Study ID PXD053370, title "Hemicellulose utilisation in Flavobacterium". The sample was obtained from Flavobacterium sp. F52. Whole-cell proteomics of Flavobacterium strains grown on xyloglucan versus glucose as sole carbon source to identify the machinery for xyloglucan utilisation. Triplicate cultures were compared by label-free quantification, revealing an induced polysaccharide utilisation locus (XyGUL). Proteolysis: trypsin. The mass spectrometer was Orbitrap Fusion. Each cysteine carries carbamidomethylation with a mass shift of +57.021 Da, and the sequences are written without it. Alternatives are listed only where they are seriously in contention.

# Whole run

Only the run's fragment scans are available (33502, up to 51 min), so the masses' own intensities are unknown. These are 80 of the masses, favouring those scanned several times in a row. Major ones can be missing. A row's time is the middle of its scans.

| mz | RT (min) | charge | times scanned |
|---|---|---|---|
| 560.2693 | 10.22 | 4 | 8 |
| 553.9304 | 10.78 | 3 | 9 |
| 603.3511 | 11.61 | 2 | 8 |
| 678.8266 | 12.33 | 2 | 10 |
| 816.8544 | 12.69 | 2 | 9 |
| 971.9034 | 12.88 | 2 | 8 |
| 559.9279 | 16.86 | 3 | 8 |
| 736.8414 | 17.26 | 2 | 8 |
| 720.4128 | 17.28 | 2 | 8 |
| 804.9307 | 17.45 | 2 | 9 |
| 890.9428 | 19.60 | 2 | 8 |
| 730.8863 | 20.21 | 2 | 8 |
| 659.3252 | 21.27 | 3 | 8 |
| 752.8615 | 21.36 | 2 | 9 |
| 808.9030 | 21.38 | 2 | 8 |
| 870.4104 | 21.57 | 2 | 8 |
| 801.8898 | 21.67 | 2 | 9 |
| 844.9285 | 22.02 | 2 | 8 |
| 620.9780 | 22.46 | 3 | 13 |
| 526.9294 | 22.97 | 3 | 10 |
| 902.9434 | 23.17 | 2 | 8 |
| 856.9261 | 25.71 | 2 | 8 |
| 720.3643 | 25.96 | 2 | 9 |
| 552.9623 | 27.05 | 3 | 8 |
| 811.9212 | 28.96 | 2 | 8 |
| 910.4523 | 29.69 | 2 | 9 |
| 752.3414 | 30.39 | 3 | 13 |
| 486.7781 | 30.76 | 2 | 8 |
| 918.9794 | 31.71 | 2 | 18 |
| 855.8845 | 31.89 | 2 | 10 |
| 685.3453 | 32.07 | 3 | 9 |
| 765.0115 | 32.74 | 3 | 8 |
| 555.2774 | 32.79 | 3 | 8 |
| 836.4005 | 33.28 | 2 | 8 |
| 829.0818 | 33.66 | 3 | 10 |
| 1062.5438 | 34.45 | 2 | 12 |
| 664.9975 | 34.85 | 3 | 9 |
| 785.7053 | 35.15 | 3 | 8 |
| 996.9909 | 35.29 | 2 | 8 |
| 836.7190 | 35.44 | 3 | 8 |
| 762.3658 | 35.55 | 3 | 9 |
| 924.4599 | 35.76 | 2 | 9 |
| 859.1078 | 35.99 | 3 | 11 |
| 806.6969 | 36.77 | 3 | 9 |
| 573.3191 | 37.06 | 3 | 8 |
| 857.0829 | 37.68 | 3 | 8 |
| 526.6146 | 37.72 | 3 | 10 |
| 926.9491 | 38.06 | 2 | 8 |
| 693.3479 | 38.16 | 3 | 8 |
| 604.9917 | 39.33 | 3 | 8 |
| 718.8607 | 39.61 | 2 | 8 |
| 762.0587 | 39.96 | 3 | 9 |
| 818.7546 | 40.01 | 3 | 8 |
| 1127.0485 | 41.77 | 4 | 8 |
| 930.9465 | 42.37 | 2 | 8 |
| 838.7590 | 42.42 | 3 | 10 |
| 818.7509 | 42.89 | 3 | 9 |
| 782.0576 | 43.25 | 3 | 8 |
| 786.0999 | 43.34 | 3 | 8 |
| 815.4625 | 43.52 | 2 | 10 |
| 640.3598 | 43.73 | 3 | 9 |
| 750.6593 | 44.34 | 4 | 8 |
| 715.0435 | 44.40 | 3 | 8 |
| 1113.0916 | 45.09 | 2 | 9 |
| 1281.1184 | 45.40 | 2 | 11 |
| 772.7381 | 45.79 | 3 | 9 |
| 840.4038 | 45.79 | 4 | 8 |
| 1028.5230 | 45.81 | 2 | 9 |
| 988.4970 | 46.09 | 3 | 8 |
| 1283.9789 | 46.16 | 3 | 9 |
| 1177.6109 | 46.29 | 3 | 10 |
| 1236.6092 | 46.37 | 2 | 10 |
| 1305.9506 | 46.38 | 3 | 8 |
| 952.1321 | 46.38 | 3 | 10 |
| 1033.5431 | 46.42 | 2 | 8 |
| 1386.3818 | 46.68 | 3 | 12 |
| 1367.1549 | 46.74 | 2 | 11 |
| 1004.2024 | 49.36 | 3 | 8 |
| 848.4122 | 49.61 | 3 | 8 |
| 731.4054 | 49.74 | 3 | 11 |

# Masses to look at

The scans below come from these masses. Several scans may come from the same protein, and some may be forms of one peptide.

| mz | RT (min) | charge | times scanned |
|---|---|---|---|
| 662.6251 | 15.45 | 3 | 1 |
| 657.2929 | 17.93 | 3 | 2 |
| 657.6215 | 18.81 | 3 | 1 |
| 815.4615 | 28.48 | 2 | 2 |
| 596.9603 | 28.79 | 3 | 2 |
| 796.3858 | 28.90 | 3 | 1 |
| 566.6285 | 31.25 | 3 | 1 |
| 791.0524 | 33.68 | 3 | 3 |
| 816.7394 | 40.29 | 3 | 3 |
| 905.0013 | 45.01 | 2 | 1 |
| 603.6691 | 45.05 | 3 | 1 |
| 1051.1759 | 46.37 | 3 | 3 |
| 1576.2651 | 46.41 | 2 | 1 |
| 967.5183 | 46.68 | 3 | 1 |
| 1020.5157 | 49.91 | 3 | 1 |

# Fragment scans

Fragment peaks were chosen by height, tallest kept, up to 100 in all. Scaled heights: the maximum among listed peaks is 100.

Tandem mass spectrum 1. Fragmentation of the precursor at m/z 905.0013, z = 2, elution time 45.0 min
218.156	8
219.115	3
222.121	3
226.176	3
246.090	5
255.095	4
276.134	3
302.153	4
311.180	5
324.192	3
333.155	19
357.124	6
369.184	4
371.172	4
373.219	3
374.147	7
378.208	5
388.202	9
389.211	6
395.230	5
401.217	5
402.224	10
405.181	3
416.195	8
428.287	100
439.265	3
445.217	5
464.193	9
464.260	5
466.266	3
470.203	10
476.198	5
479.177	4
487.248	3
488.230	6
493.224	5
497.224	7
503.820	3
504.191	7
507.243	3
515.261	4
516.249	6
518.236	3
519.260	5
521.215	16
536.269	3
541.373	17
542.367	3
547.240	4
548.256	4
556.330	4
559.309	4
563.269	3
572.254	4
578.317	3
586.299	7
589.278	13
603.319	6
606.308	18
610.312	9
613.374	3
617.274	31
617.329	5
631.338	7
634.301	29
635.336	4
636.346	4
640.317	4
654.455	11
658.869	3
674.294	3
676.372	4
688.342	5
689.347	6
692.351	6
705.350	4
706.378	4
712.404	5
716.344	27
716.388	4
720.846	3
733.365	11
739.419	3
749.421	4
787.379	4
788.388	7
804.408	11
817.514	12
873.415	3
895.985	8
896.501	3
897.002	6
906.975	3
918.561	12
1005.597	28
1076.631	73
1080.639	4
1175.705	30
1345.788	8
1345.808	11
First choice: AFNMGLVASTYLLPLAK - 99%
Peak labels:
mz,ion
428.287,y4
541.373,y5
654.455,y6
817.514,y7
918.561,y8
1005.597,y9
1076.631,y10
1175.705,y11
1345.808,y13
219.115,b2
333.155,b3
464.193,b4
521.215,b5
634.301,b6
733.365,b7
804.408,b8
504.191,b5-NH3
617.274,b6-NH3
716.344,b7-NH3
787.379,b8-NH3
873.415,b9-H2O
493.224,a5
606.308,a6
895.985,prec-H2O++
896.501,prec-NH3++
246.090,internal-NM
302.153,internal-MGL
416.195,internal-NMGL
897.002,prec-NH3++ isotope

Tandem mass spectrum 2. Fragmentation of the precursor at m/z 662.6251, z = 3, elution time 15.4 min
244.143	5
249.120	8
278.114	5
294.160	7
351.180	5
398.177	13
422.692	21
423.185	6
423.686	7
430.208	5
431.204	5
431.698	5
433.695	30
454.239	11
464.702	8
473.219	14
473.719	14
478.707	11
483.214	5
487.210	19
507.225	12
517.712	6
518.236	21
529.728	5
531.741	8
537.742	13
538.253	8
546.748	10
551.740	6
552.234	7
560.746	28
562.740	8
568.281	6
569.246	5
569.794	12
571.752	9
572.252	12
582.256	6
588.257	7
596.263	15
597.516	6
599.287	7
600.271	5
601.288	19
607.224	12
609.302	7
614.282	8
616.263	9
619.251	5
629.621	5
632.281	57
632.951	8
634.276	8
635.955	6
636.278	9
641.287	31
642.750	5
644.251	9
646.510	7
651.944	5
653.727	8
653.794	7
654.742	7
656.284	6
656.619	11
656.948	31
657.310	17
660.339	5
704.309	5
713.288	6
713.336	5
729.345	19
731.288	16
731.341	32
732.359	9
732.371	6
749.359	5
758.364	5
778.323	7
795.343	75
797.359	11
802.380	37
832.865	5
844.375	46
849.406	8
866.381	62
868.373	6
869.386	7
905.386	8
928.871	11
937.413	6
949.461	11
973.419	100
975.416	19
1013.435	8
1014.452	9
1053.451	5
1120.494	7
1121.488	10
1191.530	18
First choice: ISREDQDEFAYNSHM[Oxidation]K - 99%
Peak labels:
mz,ion
431.204,y3
518.236,y4
632.281,y5
795.343,y6
398.177,y6++
866.381,y7
433.695,y7++
1013.435,y8
507.225,y8++
571.752,y9++
601.288,b5
729.345,b6
844.375,b7
422.692,b7++
973.419,b8
487.210,b8++
1120.494,b9
560.746,b9++
1191.530,b10
596.263,b10++
778.323,b13++
454.239,y4-CH4SO
568.281,y5-CH4SO
614.282,y5-H2O
731.341,y6-CH4SO
802.380,y7-CH4SO
562.740,y9-H2O++
478.707,b8-NH3++
551.740,b9-H2O++
552.234,b9-NH3++
641.287,prec-CH4SO+++
656.619,prec-H2O+++
656.948,prec-NH3+++
278.114,internal-YN
572.252,y9++ isotope

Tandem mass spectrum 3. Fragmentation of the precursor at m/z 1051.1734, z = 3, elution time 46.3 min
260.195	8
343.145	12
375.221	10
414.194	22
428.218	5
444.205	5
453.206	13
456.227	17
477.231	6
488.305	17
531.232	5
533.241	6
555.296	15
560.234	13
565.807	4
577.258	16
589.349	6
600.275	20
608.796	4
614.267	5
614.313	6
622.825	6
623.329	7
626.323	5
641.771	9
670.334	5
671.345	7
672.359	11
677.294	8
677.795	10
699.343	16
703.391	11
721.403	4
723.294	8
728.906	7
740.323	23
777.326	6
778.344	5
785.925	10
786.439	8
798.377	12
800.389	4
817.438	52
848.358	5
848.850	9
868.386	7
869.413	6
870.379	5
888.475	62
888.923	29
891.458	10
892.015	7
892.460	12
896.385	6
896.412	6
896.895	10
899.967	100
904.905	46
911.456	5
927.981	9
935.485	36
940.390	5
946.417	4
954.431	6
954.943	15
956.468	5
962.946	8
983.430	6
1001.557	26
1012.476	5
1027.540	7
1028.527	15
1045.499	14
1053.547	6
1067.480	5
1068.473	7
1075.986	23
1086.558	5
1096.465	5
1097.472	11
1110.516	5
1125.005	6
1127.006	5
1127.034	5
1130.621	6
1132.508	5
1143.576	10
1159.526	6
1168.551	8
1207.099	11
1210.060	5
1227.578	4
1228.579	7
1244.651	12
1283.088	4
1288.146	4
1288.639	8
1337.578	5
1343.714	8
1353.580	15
First choice: GNLEYYQNNWAPMNIVNELANNTLDIK - 99%
Peak labels:
mz,ion
260.195,y2
375.221,y3
488.305,y4
589.349,y5
703.391,y6
817.438,y7
888.475,y8
1001.557,y9
565.807,y10++
1244.651,y11
622.825,y11++
1343.714,y12
672.359,y12++
728.906,y13++
785.925,y14++
899.967,y16++
935.485,y17++
1028.527,y18++
1288.146,y22++
414.194,b4
577.258,b5
740.323,b6
868.386,b7
1096.465,b9
1353.580,b11
614.313,y11-NH3++
891.458,y16-NH3++
560.234,b5-NH3
723.294,b6-NH3
1068.473,a9
1045.499,prec-NH3+++
343.145,internal-PMN
444.205,internal-NTLD
456.227,internal-PMNI
555.296,internal-PMNIV
623.329,y11++ isotope
1288.639,y22++ isotope

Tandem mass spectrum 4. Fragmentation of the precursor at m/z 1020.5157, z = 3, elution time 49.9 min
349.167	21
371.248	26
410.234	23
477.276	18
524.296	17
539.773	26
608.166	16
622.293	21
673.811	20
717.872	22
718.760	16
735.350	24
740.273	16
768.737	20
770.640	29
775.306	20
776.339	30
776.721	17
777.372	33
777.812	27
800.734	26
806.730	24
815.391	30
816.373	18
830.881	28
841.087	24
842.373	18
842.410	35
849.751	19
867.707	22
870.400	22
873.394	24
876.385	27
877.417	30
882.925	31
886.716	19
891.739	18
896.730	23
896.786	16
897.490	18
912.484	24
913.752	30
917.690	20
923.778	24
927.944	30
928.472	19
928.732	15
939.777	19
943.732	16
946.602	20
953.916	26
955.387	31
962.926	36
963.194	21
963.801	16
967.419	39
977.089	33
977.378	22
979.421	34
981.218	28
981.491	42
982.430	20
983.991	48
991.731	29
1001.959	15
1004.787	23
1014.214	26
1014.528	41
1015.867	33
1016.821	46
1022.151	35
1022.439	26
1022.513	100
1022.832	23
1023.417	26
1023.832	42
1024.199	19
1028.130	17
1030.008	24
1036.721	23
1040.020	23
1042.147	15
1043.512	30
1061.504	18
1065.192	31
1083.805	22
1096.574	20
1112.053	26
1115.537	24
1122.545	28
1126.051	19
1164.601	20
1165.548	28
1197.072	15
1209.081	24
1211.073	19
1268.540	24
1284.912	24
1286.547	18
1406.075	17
First choice: EMLDKDPYFEEKEVVLLGEVATVSYR - 60%; none of these - 40%
Peak labels:
mz,ion
981.491,y9
1164.601,y20++
1268.540,b10
1040.020,b17++
1209.081,b21-H2O++

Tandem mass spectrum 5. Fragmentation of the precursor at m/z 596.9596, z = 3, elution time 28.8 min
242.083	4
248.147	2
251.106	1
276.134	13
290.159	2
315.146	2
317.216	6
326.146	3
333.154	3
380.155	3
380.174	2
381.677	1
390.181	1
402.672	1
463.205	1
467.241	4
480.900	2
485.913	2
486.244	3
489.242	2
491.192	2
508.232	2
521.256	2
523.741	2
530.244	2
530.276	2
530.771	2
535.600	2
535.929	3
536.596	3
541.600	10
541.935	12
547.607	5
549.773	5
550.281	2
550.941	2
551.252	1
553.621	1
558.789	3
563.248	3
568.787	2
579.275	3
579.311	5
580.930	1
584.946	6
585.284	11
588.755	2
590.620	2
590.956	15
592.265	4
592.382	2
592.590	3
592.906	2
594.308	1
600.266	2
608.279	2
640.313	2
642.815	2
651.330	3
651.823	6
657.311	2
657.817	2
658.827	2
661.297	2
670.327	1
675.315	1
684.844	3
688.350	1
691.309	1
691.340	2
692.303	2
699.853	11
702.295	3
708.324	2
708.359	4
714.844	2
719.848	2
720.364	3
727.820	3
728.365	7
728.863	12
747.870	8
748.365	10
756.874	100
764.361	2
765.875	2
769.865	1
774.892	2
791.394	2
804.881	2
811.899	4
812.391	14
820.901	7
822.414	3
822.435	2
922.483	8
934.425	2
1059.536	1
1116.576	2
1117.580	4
First choice: unidentified

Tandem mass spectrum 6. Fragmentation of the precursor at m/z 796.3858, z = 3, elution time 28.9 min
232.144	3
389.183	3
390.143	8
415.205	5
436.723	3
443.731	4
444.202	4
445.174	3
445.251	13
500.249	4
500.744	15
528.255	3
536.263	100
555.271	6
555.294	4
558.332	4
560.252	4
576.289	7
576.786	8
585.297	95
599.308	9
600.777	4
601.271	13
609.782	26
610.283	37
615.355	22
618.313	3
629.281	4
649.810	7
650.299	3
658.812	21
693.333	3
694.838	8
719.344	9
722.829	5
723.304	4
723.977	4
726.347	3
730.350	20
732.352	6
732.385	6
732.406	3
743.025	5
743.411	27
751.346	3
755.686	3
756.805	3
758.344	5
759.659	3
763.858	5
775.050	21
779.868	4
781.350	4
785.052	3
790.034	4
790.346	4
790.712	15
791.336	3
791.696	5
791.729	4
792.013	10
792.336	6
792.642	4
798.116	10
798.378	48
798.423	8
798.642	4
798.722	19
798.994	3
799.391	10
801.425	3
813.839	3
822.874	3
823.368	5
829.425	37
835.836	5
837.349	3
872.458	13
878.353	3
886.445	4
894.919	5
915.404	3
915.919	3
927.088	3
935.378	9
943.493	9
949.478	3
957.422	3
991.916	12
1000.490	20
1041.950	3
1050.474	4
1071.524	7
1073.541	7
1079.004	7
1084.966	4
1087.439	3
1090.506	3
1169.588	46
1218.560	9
First choice: RIDDVMVGNAM[Oxidation]PEAEQGLNVGR - 99%
Peak labels:
mz,ion
232.144,y2
445.251,y4
558.332,y5
615.355,y6
743.411,y7
872.458,y8
943.493,y9
1169.588,y11
585.297,y11++
658.812,y12++
751.346,y14++
779.868,y15++
894.919,y17++
500.249,b4
599.308,b5
730.350,b6
829.425,b7
886.445,b8
443.731,b8++
1000.490,b9
500.744,b9++
1071.524,b10
536.263,b10++
1218.560,b11
609.782,b11++
722.829,b13++
758.344,b14++
822.874,b15++
915.404,b17++
528.255,y10-NH3++
576.289,y11-H2O++
576.786,y11-NH3++
649.810,y12-H2O++
650.299,y12-NH3++
1050.474,y20-H2O++
600.777,b11-H2O++
601.271,b11-NH3++
801.425,a7
775.050,prec-CH4SO+++
790.712,prec-NH3+++
390.143,internal-GNAM[Oxidation]
445.174,internal-AM[Oxidation]PE
610.283,b11++ isotope

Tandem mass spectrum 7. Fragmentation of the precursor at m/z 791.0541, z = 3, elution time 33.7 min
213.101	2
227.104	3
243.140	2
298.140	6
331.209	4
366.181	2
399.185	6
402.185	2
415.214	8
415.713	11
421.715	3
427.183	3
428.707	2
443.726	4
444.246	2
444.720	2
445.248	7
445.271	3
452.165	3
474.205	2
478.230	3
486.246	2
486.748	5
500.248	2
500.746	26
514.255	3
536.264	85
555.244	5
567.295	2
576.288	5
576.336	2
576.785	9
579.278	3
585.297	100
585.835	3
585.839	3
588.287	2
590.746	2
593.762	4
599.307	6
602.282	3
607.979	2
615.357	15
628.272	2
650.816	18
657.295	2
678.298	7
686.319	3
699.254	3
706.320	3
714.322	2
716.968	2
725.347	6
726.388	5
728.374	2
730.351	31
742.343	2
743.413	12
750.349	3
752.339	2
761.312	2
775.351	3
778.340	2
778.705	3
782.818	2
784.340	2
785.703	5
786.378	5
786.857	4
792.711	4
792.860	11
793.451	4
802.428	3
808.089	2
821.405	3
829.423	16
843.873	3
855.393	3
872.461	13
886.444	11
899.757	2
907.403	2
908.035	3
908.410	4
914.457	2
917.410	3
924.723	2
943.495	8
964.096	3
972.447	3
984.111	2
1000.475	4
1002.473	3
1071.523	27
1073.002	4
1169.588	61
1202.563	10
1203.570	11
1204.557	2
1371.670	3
Relative to scan 6, the neutral mass is about 16.00 Da lighter. Shared peaks include that scan's b10++, y4, y6, y7, y8, y9, y11 and y11++. Moved by the same mass, divided by the ion's charge: scan 6's b11 to 1202.563, b14++ to 750.349, b17++ to 907.403, y12++ to 650.816.
First choice: RIDDVMVGNAMPEAEQGLNVGR - 99%
Peak labels:
mz,ion
331.209,y3
445.248,y4
615.357,y6
743.413,y7
872.461,y8
943.495,y9
1169.588,y11
585.297,y11++
650.816,y12++
1371.670,y13
821.405,y16++
500.248,b4
599.307,b5
730.351,b6
829.423,b7
415.214,b7++
886.444,b8
443.726,b8++
1000.475,b9
500.746,b9++
1071.523,b10
536.264,b10++
1202.563,b11
750.349,b14++
907.403,b17++
726.388,y7-NH3
576.288,y11-H2O++
576.785,y11-NH3++
706.320,b13-NH3++
227.104,internal-PE
298.140,internal-PEA
427.183,internal-PEAE
555.244,internal-PEAEQ
1203.570,b11 isotope

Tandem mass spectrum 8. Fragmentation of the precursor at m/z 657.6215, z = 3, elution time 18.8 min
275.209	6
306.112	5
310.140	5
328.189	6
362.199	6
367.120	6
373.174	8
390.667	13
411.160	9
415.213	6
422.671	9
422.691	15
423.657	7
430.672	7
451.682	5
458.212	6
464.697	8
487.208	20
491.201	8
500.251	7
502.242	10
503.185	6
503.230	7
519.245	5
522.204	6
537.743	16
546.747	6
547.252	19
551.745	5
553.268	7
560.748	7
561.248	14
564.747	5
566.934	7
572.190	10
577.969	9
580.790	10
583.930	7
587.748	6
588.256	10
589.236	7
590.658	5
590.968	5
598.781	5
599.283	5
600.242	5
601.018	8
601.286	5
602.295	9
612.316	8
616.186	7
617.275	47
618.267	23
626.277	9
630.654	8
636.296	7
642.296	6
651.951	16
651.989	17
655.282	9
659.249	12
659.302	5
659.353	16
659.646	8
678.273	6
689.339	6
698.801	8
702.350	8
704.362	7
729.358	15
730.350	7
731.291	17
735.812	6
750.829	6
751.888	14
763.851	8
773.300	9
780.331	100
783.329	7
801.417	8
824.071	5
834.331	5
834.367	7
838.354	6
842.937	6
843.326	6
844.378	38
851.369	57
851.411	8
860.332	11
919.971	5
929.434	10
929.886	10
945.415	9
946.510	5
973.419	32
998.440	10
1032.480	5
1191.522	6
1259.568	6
Relative to scan 2, the neutral mass is about 15.01 Da lighter. The peaks in common include scan 2's b5, b6, b7, b7++, b8, b8++, b9++ and b10. Shifted by that mass, divided by the ion's charge: scan 2's y5 to 617.275, y6 to 780.331, y6++ to 390.667, y7 to 851.369, y8 to 998.440.
First choice: ISREDQDEFAYN[Deamidated]SHMK - 85%; none of these - 15%
Peak labels:
mz,ion
415.213,y3
502.242,y4
617.275,y5
780.331,y6
390.667,y6++
851.369,y7
998.440,y8
601.286,b5
729.358,b6
844.378,b7
422.691,b7++
973.419,b8
487.208,b8++
560.748,b9++
1191.522,b10
600.242,y5-NH3
834.331,y7-NH3
491.201,y8-NH3++
551.745,b9-H2O++
587.748,b10-NH3++
838.354,b14-H2O++
651.951,prec-NH3+++
503.185,internal-YN[Deamidated]SH

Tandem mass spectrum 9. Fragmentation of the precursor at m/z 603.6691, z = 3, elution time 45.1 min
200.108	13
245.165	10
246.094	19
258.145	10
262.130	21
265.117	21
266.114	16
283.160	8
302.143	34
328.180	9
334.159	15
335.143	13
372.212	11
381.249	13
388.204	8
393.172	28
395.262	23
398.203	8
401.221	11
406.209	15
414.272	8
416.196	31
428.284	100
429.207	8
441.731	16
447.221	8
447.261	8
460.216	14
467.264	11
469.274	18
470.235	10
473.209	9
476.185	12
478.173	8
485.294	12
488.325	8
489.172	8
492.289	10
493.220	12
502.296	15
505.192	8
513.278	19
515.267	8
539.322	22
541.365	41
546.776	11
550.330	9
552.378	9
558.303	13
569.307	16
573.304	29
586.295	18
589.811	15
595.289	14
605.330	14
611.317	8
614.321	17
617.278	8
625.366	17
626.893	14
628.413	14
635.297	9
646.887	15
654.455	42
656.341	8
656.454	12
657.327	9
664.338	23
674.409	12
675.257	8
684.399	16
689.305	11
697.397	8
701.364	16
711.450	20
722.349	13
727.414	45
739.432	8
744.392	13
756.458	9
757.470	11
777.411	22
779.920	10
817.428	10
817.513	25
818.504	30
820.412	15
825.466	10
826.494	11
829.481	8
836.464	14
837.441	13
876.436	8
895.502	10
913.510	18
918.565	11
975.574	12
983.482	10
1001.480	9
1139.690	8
Same neutral mass as scan 1, in a different charge state and at about the same time. Shared peaks include scan 1's y4, y5, y6, y7 and y8.
First choice: AFNMGLVASTYLLPLAK - 90%
Peak labels:
mz,ion
428.284,y4
541.365,y5
654.455,y6
817.513,y7
918.565,y8
617.278,b6-NH3

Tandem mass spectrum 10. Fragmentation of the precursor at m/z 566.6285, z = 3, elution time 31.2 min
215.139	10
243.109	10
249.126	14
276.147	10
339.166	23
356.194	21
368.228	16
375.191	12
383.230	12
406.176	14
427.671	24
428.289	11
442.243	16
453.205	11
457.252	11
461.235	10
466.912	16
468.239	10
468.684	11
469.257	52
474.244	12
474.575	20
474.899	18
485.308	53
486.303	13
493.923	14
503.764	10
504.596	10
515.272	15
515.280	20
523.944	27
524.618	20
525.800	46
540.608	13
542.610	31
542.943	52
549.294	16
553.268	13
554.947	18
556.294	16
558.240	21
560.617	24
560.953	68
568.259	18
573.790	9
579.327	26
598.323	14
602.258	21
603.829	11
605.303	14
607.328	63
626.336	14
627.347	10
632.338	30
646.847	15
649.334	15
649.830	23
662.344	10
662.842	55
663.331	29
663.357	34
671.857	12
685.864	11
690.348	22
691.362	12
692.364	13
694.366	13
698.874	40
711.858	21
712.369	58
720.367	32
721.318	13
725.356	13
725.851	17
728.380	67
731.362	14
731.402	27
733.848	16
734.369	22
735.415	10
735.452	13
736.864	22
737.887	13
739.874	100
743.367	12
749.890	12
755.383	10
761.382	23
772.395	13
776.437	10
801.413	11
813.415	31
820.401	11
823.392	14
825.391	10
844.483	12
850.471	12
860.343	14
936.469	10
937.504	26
First choice: EINQYISDHIGPIAK - 90%
Peak labels:
mz,ion
428.289,y4
485.308,y5
735.452,y7
368.228,y7++
850.471,y8
937.504,y9
469.257,y9++
525.800,y10++
607.328,y11++
728.380,y13++
761.382,b6
598.323,y11-H2O++
662.344,y12-H2O++
662.842,y12-NH3++
339.166,b3-H2O
743.367,b6-H2O
215.139,a2
560.953,prec-NH3+++
356.194,internal-INQ
453.205,internal-ISDH
Likely interfering peptide: HSYDVHDLVNETLR (3+, m/z 566.61): b5 602.258, y5 632.338, y6 731.402, y7 844.483

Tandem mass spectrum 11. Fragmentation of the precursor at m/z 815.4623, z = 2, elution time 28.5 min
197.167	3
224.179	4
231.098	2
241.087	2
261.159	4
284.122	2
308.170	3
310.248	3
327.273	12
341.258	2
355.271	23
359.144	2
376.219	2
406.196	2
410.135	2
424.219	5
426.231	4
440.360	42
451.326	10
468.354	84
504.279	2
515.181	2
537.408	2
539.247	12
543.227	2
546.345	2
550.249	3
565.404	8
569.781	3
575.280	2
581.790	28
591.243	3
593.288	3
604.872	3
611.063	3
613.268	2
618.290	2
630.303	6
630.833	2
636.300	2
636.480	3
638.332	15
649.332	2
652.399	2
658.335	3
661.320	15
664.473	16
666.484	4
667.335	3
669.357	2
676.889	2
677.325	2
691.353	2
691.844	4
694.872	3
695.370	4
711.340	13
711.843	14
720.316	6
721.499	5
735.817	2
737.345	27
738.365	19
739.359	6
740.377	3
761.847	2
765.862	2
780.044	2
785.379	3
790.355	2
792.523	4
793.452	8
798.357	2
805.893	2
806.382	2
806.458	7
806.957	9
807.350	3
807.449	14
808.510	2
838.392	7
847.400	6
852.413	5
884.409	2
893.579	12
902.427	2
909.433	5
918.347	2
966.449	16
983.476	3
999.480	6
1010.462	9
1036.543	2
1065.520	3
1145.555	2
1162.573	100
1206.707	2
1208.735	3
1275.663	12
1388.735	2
First choice: KIILPVGATPTDYNK - 99%
Peak labels:
mz,ion
261.159,y2
424.219,y3
539.247,y4
737.345,y6
838.392,y7
909.433,y8
966.449,y9
1065.520,y10
1162.573,y11
581.790,y11++
1275.663,y12
638.332,y12++
1388.735,y13
694.872,y13++
355.271,b3
468.354,b4
565.404,b5
664.473,b6
721.499,b7
792.523,b8
893.579,b9
546.345,b11++
1206.707,b12
720.316,y6-NH3
1145.555,y11-NH3
224.179,b2-H2O
451.326,b4-NH3
327.273,a3
440.360,a4
537.408,a5
636.480,a6
806.458,prec-H2O++
806.957,prec-NH3++
426.231,internal-PVGAT
591.243,internal-PTDYN
695.370,y13++ isotope

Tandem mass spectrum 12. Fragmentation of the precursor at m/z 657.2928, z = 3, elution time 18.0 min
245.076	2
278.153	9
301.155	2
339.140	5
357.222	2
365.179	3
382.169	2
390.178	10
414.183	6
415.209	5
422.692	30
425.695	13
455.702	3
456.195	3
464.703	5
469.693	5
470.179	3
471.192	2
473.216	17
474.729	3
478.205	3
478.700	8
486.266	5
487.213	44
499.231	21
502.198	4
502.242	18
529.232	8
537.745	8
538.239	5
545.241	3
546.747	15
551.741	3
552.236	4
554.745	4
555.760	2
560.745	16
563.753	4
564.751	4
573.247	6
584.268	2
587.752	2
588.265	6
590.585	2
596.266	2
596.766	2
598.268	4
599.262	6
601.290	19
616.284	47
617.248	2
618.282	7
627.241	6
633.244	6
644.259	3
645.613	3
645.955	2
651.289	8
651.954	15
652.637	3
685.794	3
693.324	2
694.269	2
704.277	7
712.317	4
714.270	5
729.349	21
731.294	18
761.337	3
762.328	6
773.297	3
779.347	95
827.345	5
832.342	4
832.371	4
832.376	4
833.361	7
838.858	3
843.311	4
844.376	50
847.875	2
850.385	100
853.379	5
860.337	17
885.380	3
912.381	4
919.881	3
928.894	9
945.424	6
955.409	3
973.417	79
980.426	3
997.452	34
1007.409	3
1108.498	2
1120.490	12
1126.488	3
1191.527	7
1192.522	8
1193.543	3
Against scan 8, the neutral mass is about 0.99 Da lighter. Shared peaks include that scan's b7, b7++, b8, b8++, b9++, b10, y3 and y4. Shifted by that mass, divided by the ion's charge: scan 8's y5 to 616.284, y6 to 779.347, y6++ to 390.178, y7 to 850.385, y8 to 997.452.
First choice: ISREDQDEFAYNSHMK - 99%
Peak labels:
mz,ion
278.153,y2
415.209,y3
502.242,y4
616.284,y5
779.347,y6
390.178,y6++
850.385,y7
425.695,y7++
997.452,y8
499.231,y8++
1126.488,y9
563.753,y9++
885.380,y14++
590.585,y14+++
928.894,y15++
357.222,b3
486.266,b4
601.290,b5
729.349,b6
365.179,b6++
844.376,b7
422.692,b7++
973.417,b8
487.213,b8++
1120.490,b9
560.745,b9++
1191.527,b10
596.266,b10++
912.381,b15++
598.268,y5-H2O
599.262,y5-NH3
761.337,y6-H2O
762.328,y6-NH3
832.376,y7-H2O
833.361,y7-NH3
980.426,y8-NH3
554.745,y9-H2O++
919.881,y15-H2O++
584.268,b5-NH3
712.317,b6-NH3
827.345,b7-NH3
414.183,b7-NH3++
955.409,b8-H2O
478.205,b8-H2O++
478.700,b8-NH3++
551.741,b9-H2O++
552.236,b9-NH3++
587.752,b10-NH3++
945.424,a8
651.289,prec-H2O+++
245.076,internal-ED
339.140,internal-NSH
470.179,internal-NSHM
529.232,internal-REDQ
596.766,b10++ isotope
1192.522,b10 isotope

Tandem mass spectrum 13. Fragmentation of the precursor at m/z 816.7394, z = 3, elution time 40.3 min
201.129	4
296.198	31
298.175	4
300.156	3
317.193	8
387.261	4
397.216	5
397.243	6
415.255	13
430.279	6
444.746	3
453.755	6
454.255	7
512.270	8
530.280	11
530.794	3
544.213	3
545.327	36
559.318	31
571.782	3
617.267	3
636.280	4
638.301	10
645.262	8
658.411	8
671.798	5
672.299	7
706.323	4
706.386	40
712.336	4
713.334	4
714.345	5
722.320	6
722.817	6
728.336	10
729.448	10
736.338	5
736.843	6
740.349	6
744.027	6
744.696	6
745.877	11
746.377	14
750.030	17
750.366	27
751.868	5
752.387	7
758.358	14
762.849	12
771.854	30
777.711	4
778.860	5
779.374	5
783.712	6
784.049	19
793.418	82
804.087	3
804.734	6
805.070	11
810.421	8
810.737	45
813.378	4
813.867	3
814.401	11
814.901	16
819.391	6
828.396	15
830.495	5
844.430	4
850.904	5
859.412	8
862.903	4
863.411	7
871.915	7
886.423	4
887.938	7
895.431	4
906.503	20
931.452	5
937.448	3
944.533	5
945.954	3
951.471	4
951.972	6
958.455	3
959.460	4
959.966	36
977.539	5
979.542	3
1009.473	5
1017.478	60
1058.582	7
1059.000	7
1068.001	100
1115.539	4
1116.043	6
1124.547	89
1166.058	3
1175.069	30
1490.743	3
First choice: VTLTDGSFHPVDSDALSFELAAR - 99%
Peak labels:
mz,ion
317.193,y3
430.279,y4
559.318,y5
706.386,y6
793.418,y7
397.216,y7++
906.503,y8
453.755,y8++
977.539,y9
1490.743,y14
745.877,y14++
814.401,y15++
887.938,y16++
931.452,y17++
959.966,y18++
1017.478,y19++
1068.001,y20++
712.336,y20+++
1124.547,y21++
750.030,y21+++
1175.069,y22++
783.712,y22+++
415.255,b4
530.280,b5
958.455,b9
736.338,b14++
771.854,b15++
828.396,b16++
871.915,b17++
444.746,y8-H2O++
1059.000,y20-H2O++
1115.539,y21-H2O++
1116.043,y21-NH3++
1166.058,y22-H2O++
296.198,b3-H2O
397.243,b4-H2O
512.270,b5-H2O
762.849,b15-H2O++
819.391,b16-H2O++
862.903,b17-H2O++
387.261,a4
810.737,prec-H2O+++
300.156,internal-DAL
736.843,b14++ isotope
746.377,y14++ isotope
750.366,y21+++ isotope
814.901,y15++ isotope
863.411,b17-H2O++ isotope
Likely interfering peptide: EFIHFGLTSQDINNTAIPLSTK (3+, m/z 816.09): y5 545.327, y6 658.411, y7 729.448, y8 830.495, b7 844.430, y9 944.533, y10 1058.582

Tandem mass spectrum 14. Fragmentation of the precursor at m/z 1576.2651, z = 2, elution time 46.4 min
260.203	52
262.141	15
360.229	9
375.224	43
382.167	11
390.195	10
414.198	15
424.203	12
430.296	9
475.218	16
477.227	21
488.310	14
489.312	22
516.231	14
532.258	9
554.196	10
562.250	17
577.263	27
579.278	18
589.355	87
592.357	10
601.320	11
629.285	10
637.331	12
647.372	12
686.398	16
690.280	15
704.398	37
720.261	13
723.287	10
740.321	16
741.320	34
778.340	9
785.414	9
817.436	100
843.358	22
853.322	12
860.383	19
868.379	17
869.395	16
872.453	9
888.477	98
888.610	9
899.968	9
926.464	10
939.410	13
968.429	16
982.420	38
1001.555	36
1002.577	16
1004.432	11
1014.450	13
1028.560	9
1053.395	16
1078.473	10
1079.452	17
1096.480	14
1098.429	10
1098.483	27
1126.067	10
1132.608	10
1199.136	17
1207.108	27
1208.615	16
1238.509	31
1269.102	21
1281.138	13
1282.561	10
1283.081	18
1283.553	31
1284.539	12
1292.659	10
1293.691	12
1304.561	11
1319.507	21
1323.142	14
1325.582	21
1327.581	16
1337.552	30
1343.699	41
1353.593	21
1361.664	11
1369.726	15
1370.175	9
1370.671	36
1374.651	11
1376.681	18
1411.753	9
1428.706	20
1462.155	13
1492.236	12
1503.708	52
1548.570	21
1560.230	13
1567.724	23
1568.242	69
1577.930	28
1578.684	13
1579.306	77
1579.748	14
The same neutral mass as scan 3, at another charge and at about the same time. The peaks in common include that scan's y3, y4, y5, y7, y8, y9, y12 and y16++.
First choice: GNLEYYQNNWAPMNIVNELANNTLDIK - 98%
Peak labels:
mz,ion
375.224,y3
488.310,y4
589.355,y5
817.436,y7
888.477,y8
1001.555,y9
1343.699,y12
899.968,y16++
414.198,b4
577.263,b5
740.321,b6
868.379,b7
982.420,b8
1096.480,b9
1282.561,b10
1353.593,b11
723.287,b6-NH3
1078.473,b9-H2O
1079.452,b9-NH3
1325.582,a11
1567.724,prec-NH3++

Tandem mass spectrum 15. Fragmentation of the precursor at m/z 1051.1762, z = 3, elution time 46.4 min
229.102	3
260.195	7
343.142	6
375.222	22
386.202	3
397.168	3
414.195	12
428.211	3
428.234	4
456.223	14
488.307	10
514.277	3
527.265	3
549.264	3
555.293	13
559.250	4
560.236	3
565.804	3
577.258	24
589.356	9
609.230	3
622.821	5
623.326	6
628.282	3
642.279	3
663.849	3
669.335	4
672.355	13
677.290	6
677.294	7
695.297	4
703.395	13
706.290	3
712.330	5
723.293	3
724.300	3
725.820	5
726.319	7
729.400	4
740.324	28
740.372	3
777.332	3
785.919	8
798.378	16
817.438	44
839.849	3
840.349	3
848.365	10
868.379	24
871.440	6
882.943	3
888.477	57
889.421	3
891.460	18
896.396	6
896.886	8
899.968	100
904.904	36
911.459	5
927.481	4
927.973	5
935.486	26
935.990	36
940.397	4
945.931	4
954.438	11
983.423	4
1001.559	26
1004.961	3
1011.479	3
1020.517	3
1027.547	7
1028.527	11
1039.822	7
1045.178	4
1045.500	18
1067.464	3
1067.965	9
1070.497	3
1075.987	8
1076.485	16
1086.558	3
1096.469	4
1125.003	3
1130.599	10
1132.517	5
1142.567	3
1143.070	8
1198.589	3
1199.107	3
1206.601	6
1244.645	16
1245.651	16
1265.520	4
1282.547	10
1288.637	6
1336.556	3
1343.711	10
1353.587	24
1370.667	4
The same precursor as scan 3 and at about the same time. The peaks in common include that scan's y11, y11++, y12, y12++, y14++, y16++, y17++ and y18++.
First choice: GNLEYYQNNWAPMNIVNELANNTLDIK - 99%
Peak labels:
mz,ion
260.195,y2
375.222,y3
488.307,y4
589.356,y5
703.395,y6
817.438,y7
888.477,y8
1001.559,y9
1130.599,y10
565.804,y10++
1244.645,y11
622.821,y11++
1343.711,y12
672.355,y12++
785.919,y14++
899.968,y16++
935.486,y17++
1028.527,y18++
1142.567,y20++
1206.601,y21++
414.195,b4
577.258,b5
740.324,b6
868.379,b7
1096.469,b9
1282.547,b10
1353.587,b11
871.440,y8-NH3
663.849,y12-NH3++
891.460,y16-NH3++
397.168,b4-NH3
559.250,b5-H2O
560.236,b5-NH3
723.293,b6-NH3
1265.520,b10-NH3
1336.556,b11-NH3
386.202,a4
549.264,a5
712.330,a6
1045.178,prec-H2O+++
1045.500,prec-NH3+++
229.102,internal-PM
343.142,internal-PMN
428.211,internal-NELA
456.223,internal-PMNI
555.293,internal-PMNIV
669.335,internal-PMNIVN
623.326,y11++ isotope
935.990,y17++ isotope
1143.070,y20++ isotope
1245.651,y11 isotope

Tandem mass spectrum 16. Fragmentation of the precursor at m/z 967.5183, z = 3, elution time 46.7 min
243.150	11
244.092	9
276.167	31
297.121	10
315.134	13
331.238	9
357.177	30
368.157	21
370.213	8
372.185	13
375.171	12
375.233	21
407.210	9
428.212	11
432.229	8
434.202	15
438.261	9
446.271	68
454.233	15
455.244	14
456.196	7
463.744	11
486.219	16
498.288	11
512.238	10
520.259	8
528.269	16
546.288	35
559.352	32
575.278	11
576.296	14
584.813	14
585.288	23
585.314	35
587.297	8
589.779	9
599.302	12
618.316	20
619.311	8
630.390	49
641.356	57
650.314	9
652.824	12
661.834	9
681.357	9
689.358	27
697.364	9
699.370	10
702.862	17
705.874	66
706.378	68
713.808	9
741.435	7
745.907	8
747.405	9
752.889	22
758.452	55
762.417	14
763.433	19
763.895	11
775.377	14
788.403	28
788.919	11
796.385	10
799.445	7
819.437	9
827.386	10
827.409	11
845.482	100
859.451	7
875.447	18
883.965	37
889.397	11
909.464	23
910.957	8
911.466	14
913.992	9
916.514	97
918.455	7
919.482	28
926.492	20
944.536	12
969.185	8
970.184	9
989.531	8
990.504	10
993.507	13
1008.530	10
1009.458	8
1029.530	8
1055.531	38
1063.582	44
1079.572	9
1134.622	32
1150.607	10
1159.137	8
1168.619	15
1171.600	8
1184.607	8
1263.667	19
First choice: QAGLTLNDIELIELNEAFASQALAVTR - 99%
Peak labels:
mz,ion
276.167,y2
375.233,y3
446.271,y4
559.352,y5
630.390,y6
758.452,y7
845.482,y8
916.514,y9
1063.582,y10
1134.622,y11
1263.667,y12
689.358,y13++
745.907,y14++
370.213,b4
926.492,b9
1055.531,b10
1168.619,b11
741.435,y7-NH3
454.233,b5-NH3
681.357,b7-NH3
796.385,b8-NH3
909.464,b9-NH3
1150.607,b11-H2O
357.177,internal-ELN
428.212,internal-LNEA
434.202,internal-FASQ
486.219,internal-ELNE

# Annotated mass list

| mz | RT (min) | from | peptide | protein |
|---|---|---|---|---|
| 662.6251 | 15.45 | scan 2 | ISREDQDEFAYNSHM[Oxidation]K | acetyl-CoA C-acyltransferase (A0A444W514) |
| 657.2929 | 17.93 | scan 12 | ISREDQDEFAYNSHMK | acetyl-CoA C-acyltransferase (A0A444W514) |
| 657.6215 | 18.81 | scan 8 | ISREDQDEFAYN[Deamidated]SHMK | acetyl-CoA C-acyltransferase (A0A444W514) |
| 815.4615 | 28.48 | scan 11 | KIILPVGATPTDYNK | - |
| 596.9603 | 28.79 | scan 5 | no label | - |
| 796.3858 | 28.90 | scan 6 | RIDDVMVGNAM[Oxidation]PEAEQGLNVGR | acetyl-CoA C-acyltransferase (A0A444W514) |
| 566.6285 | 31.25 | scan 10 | EINQYISDHIGPIAK | - |
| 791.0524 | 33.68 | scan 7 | RIDDVMVGNAMPEAEQGLNVGR | acetyl-CoA C-acyltransferase (A0A444W514) |
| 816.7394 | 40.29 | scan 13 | VTLTDGSFHPVDSDALSFELAAR | - |
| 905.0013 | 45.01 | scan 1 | AFNMGLVASTYLLPLAK | - |
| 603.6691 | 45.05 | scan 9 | AFNMGLVASTYLLPLAK | - |
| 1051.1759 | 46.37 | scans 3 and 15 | GNLEYYQNNWAPMNIVNELANNTLDIK | - |
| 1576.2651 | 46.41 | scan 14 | GNLEYYQNNWAPMNIVNELANNTLDIK | - |
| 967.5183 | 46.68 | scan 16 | QAGLTLNDIELIELNEAFASQALAVTR | acetyl-CoA C-acyltransferase (A0A444W514) |
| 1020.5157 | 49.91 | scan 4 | EMLDKDPYFEEKEVVLLGEVATVSYR (uncertain) | - |

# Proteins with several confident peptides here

- Scans 2, 6, 7, 8, 12 and 16: 3 peptides of acetyl-CoA C-acyltransferase (NU08_0371, A0A444W514, Flavobacterium anhuiense). These scans cover residues 49-70, 162-177 and 303-329 of its 393 residues.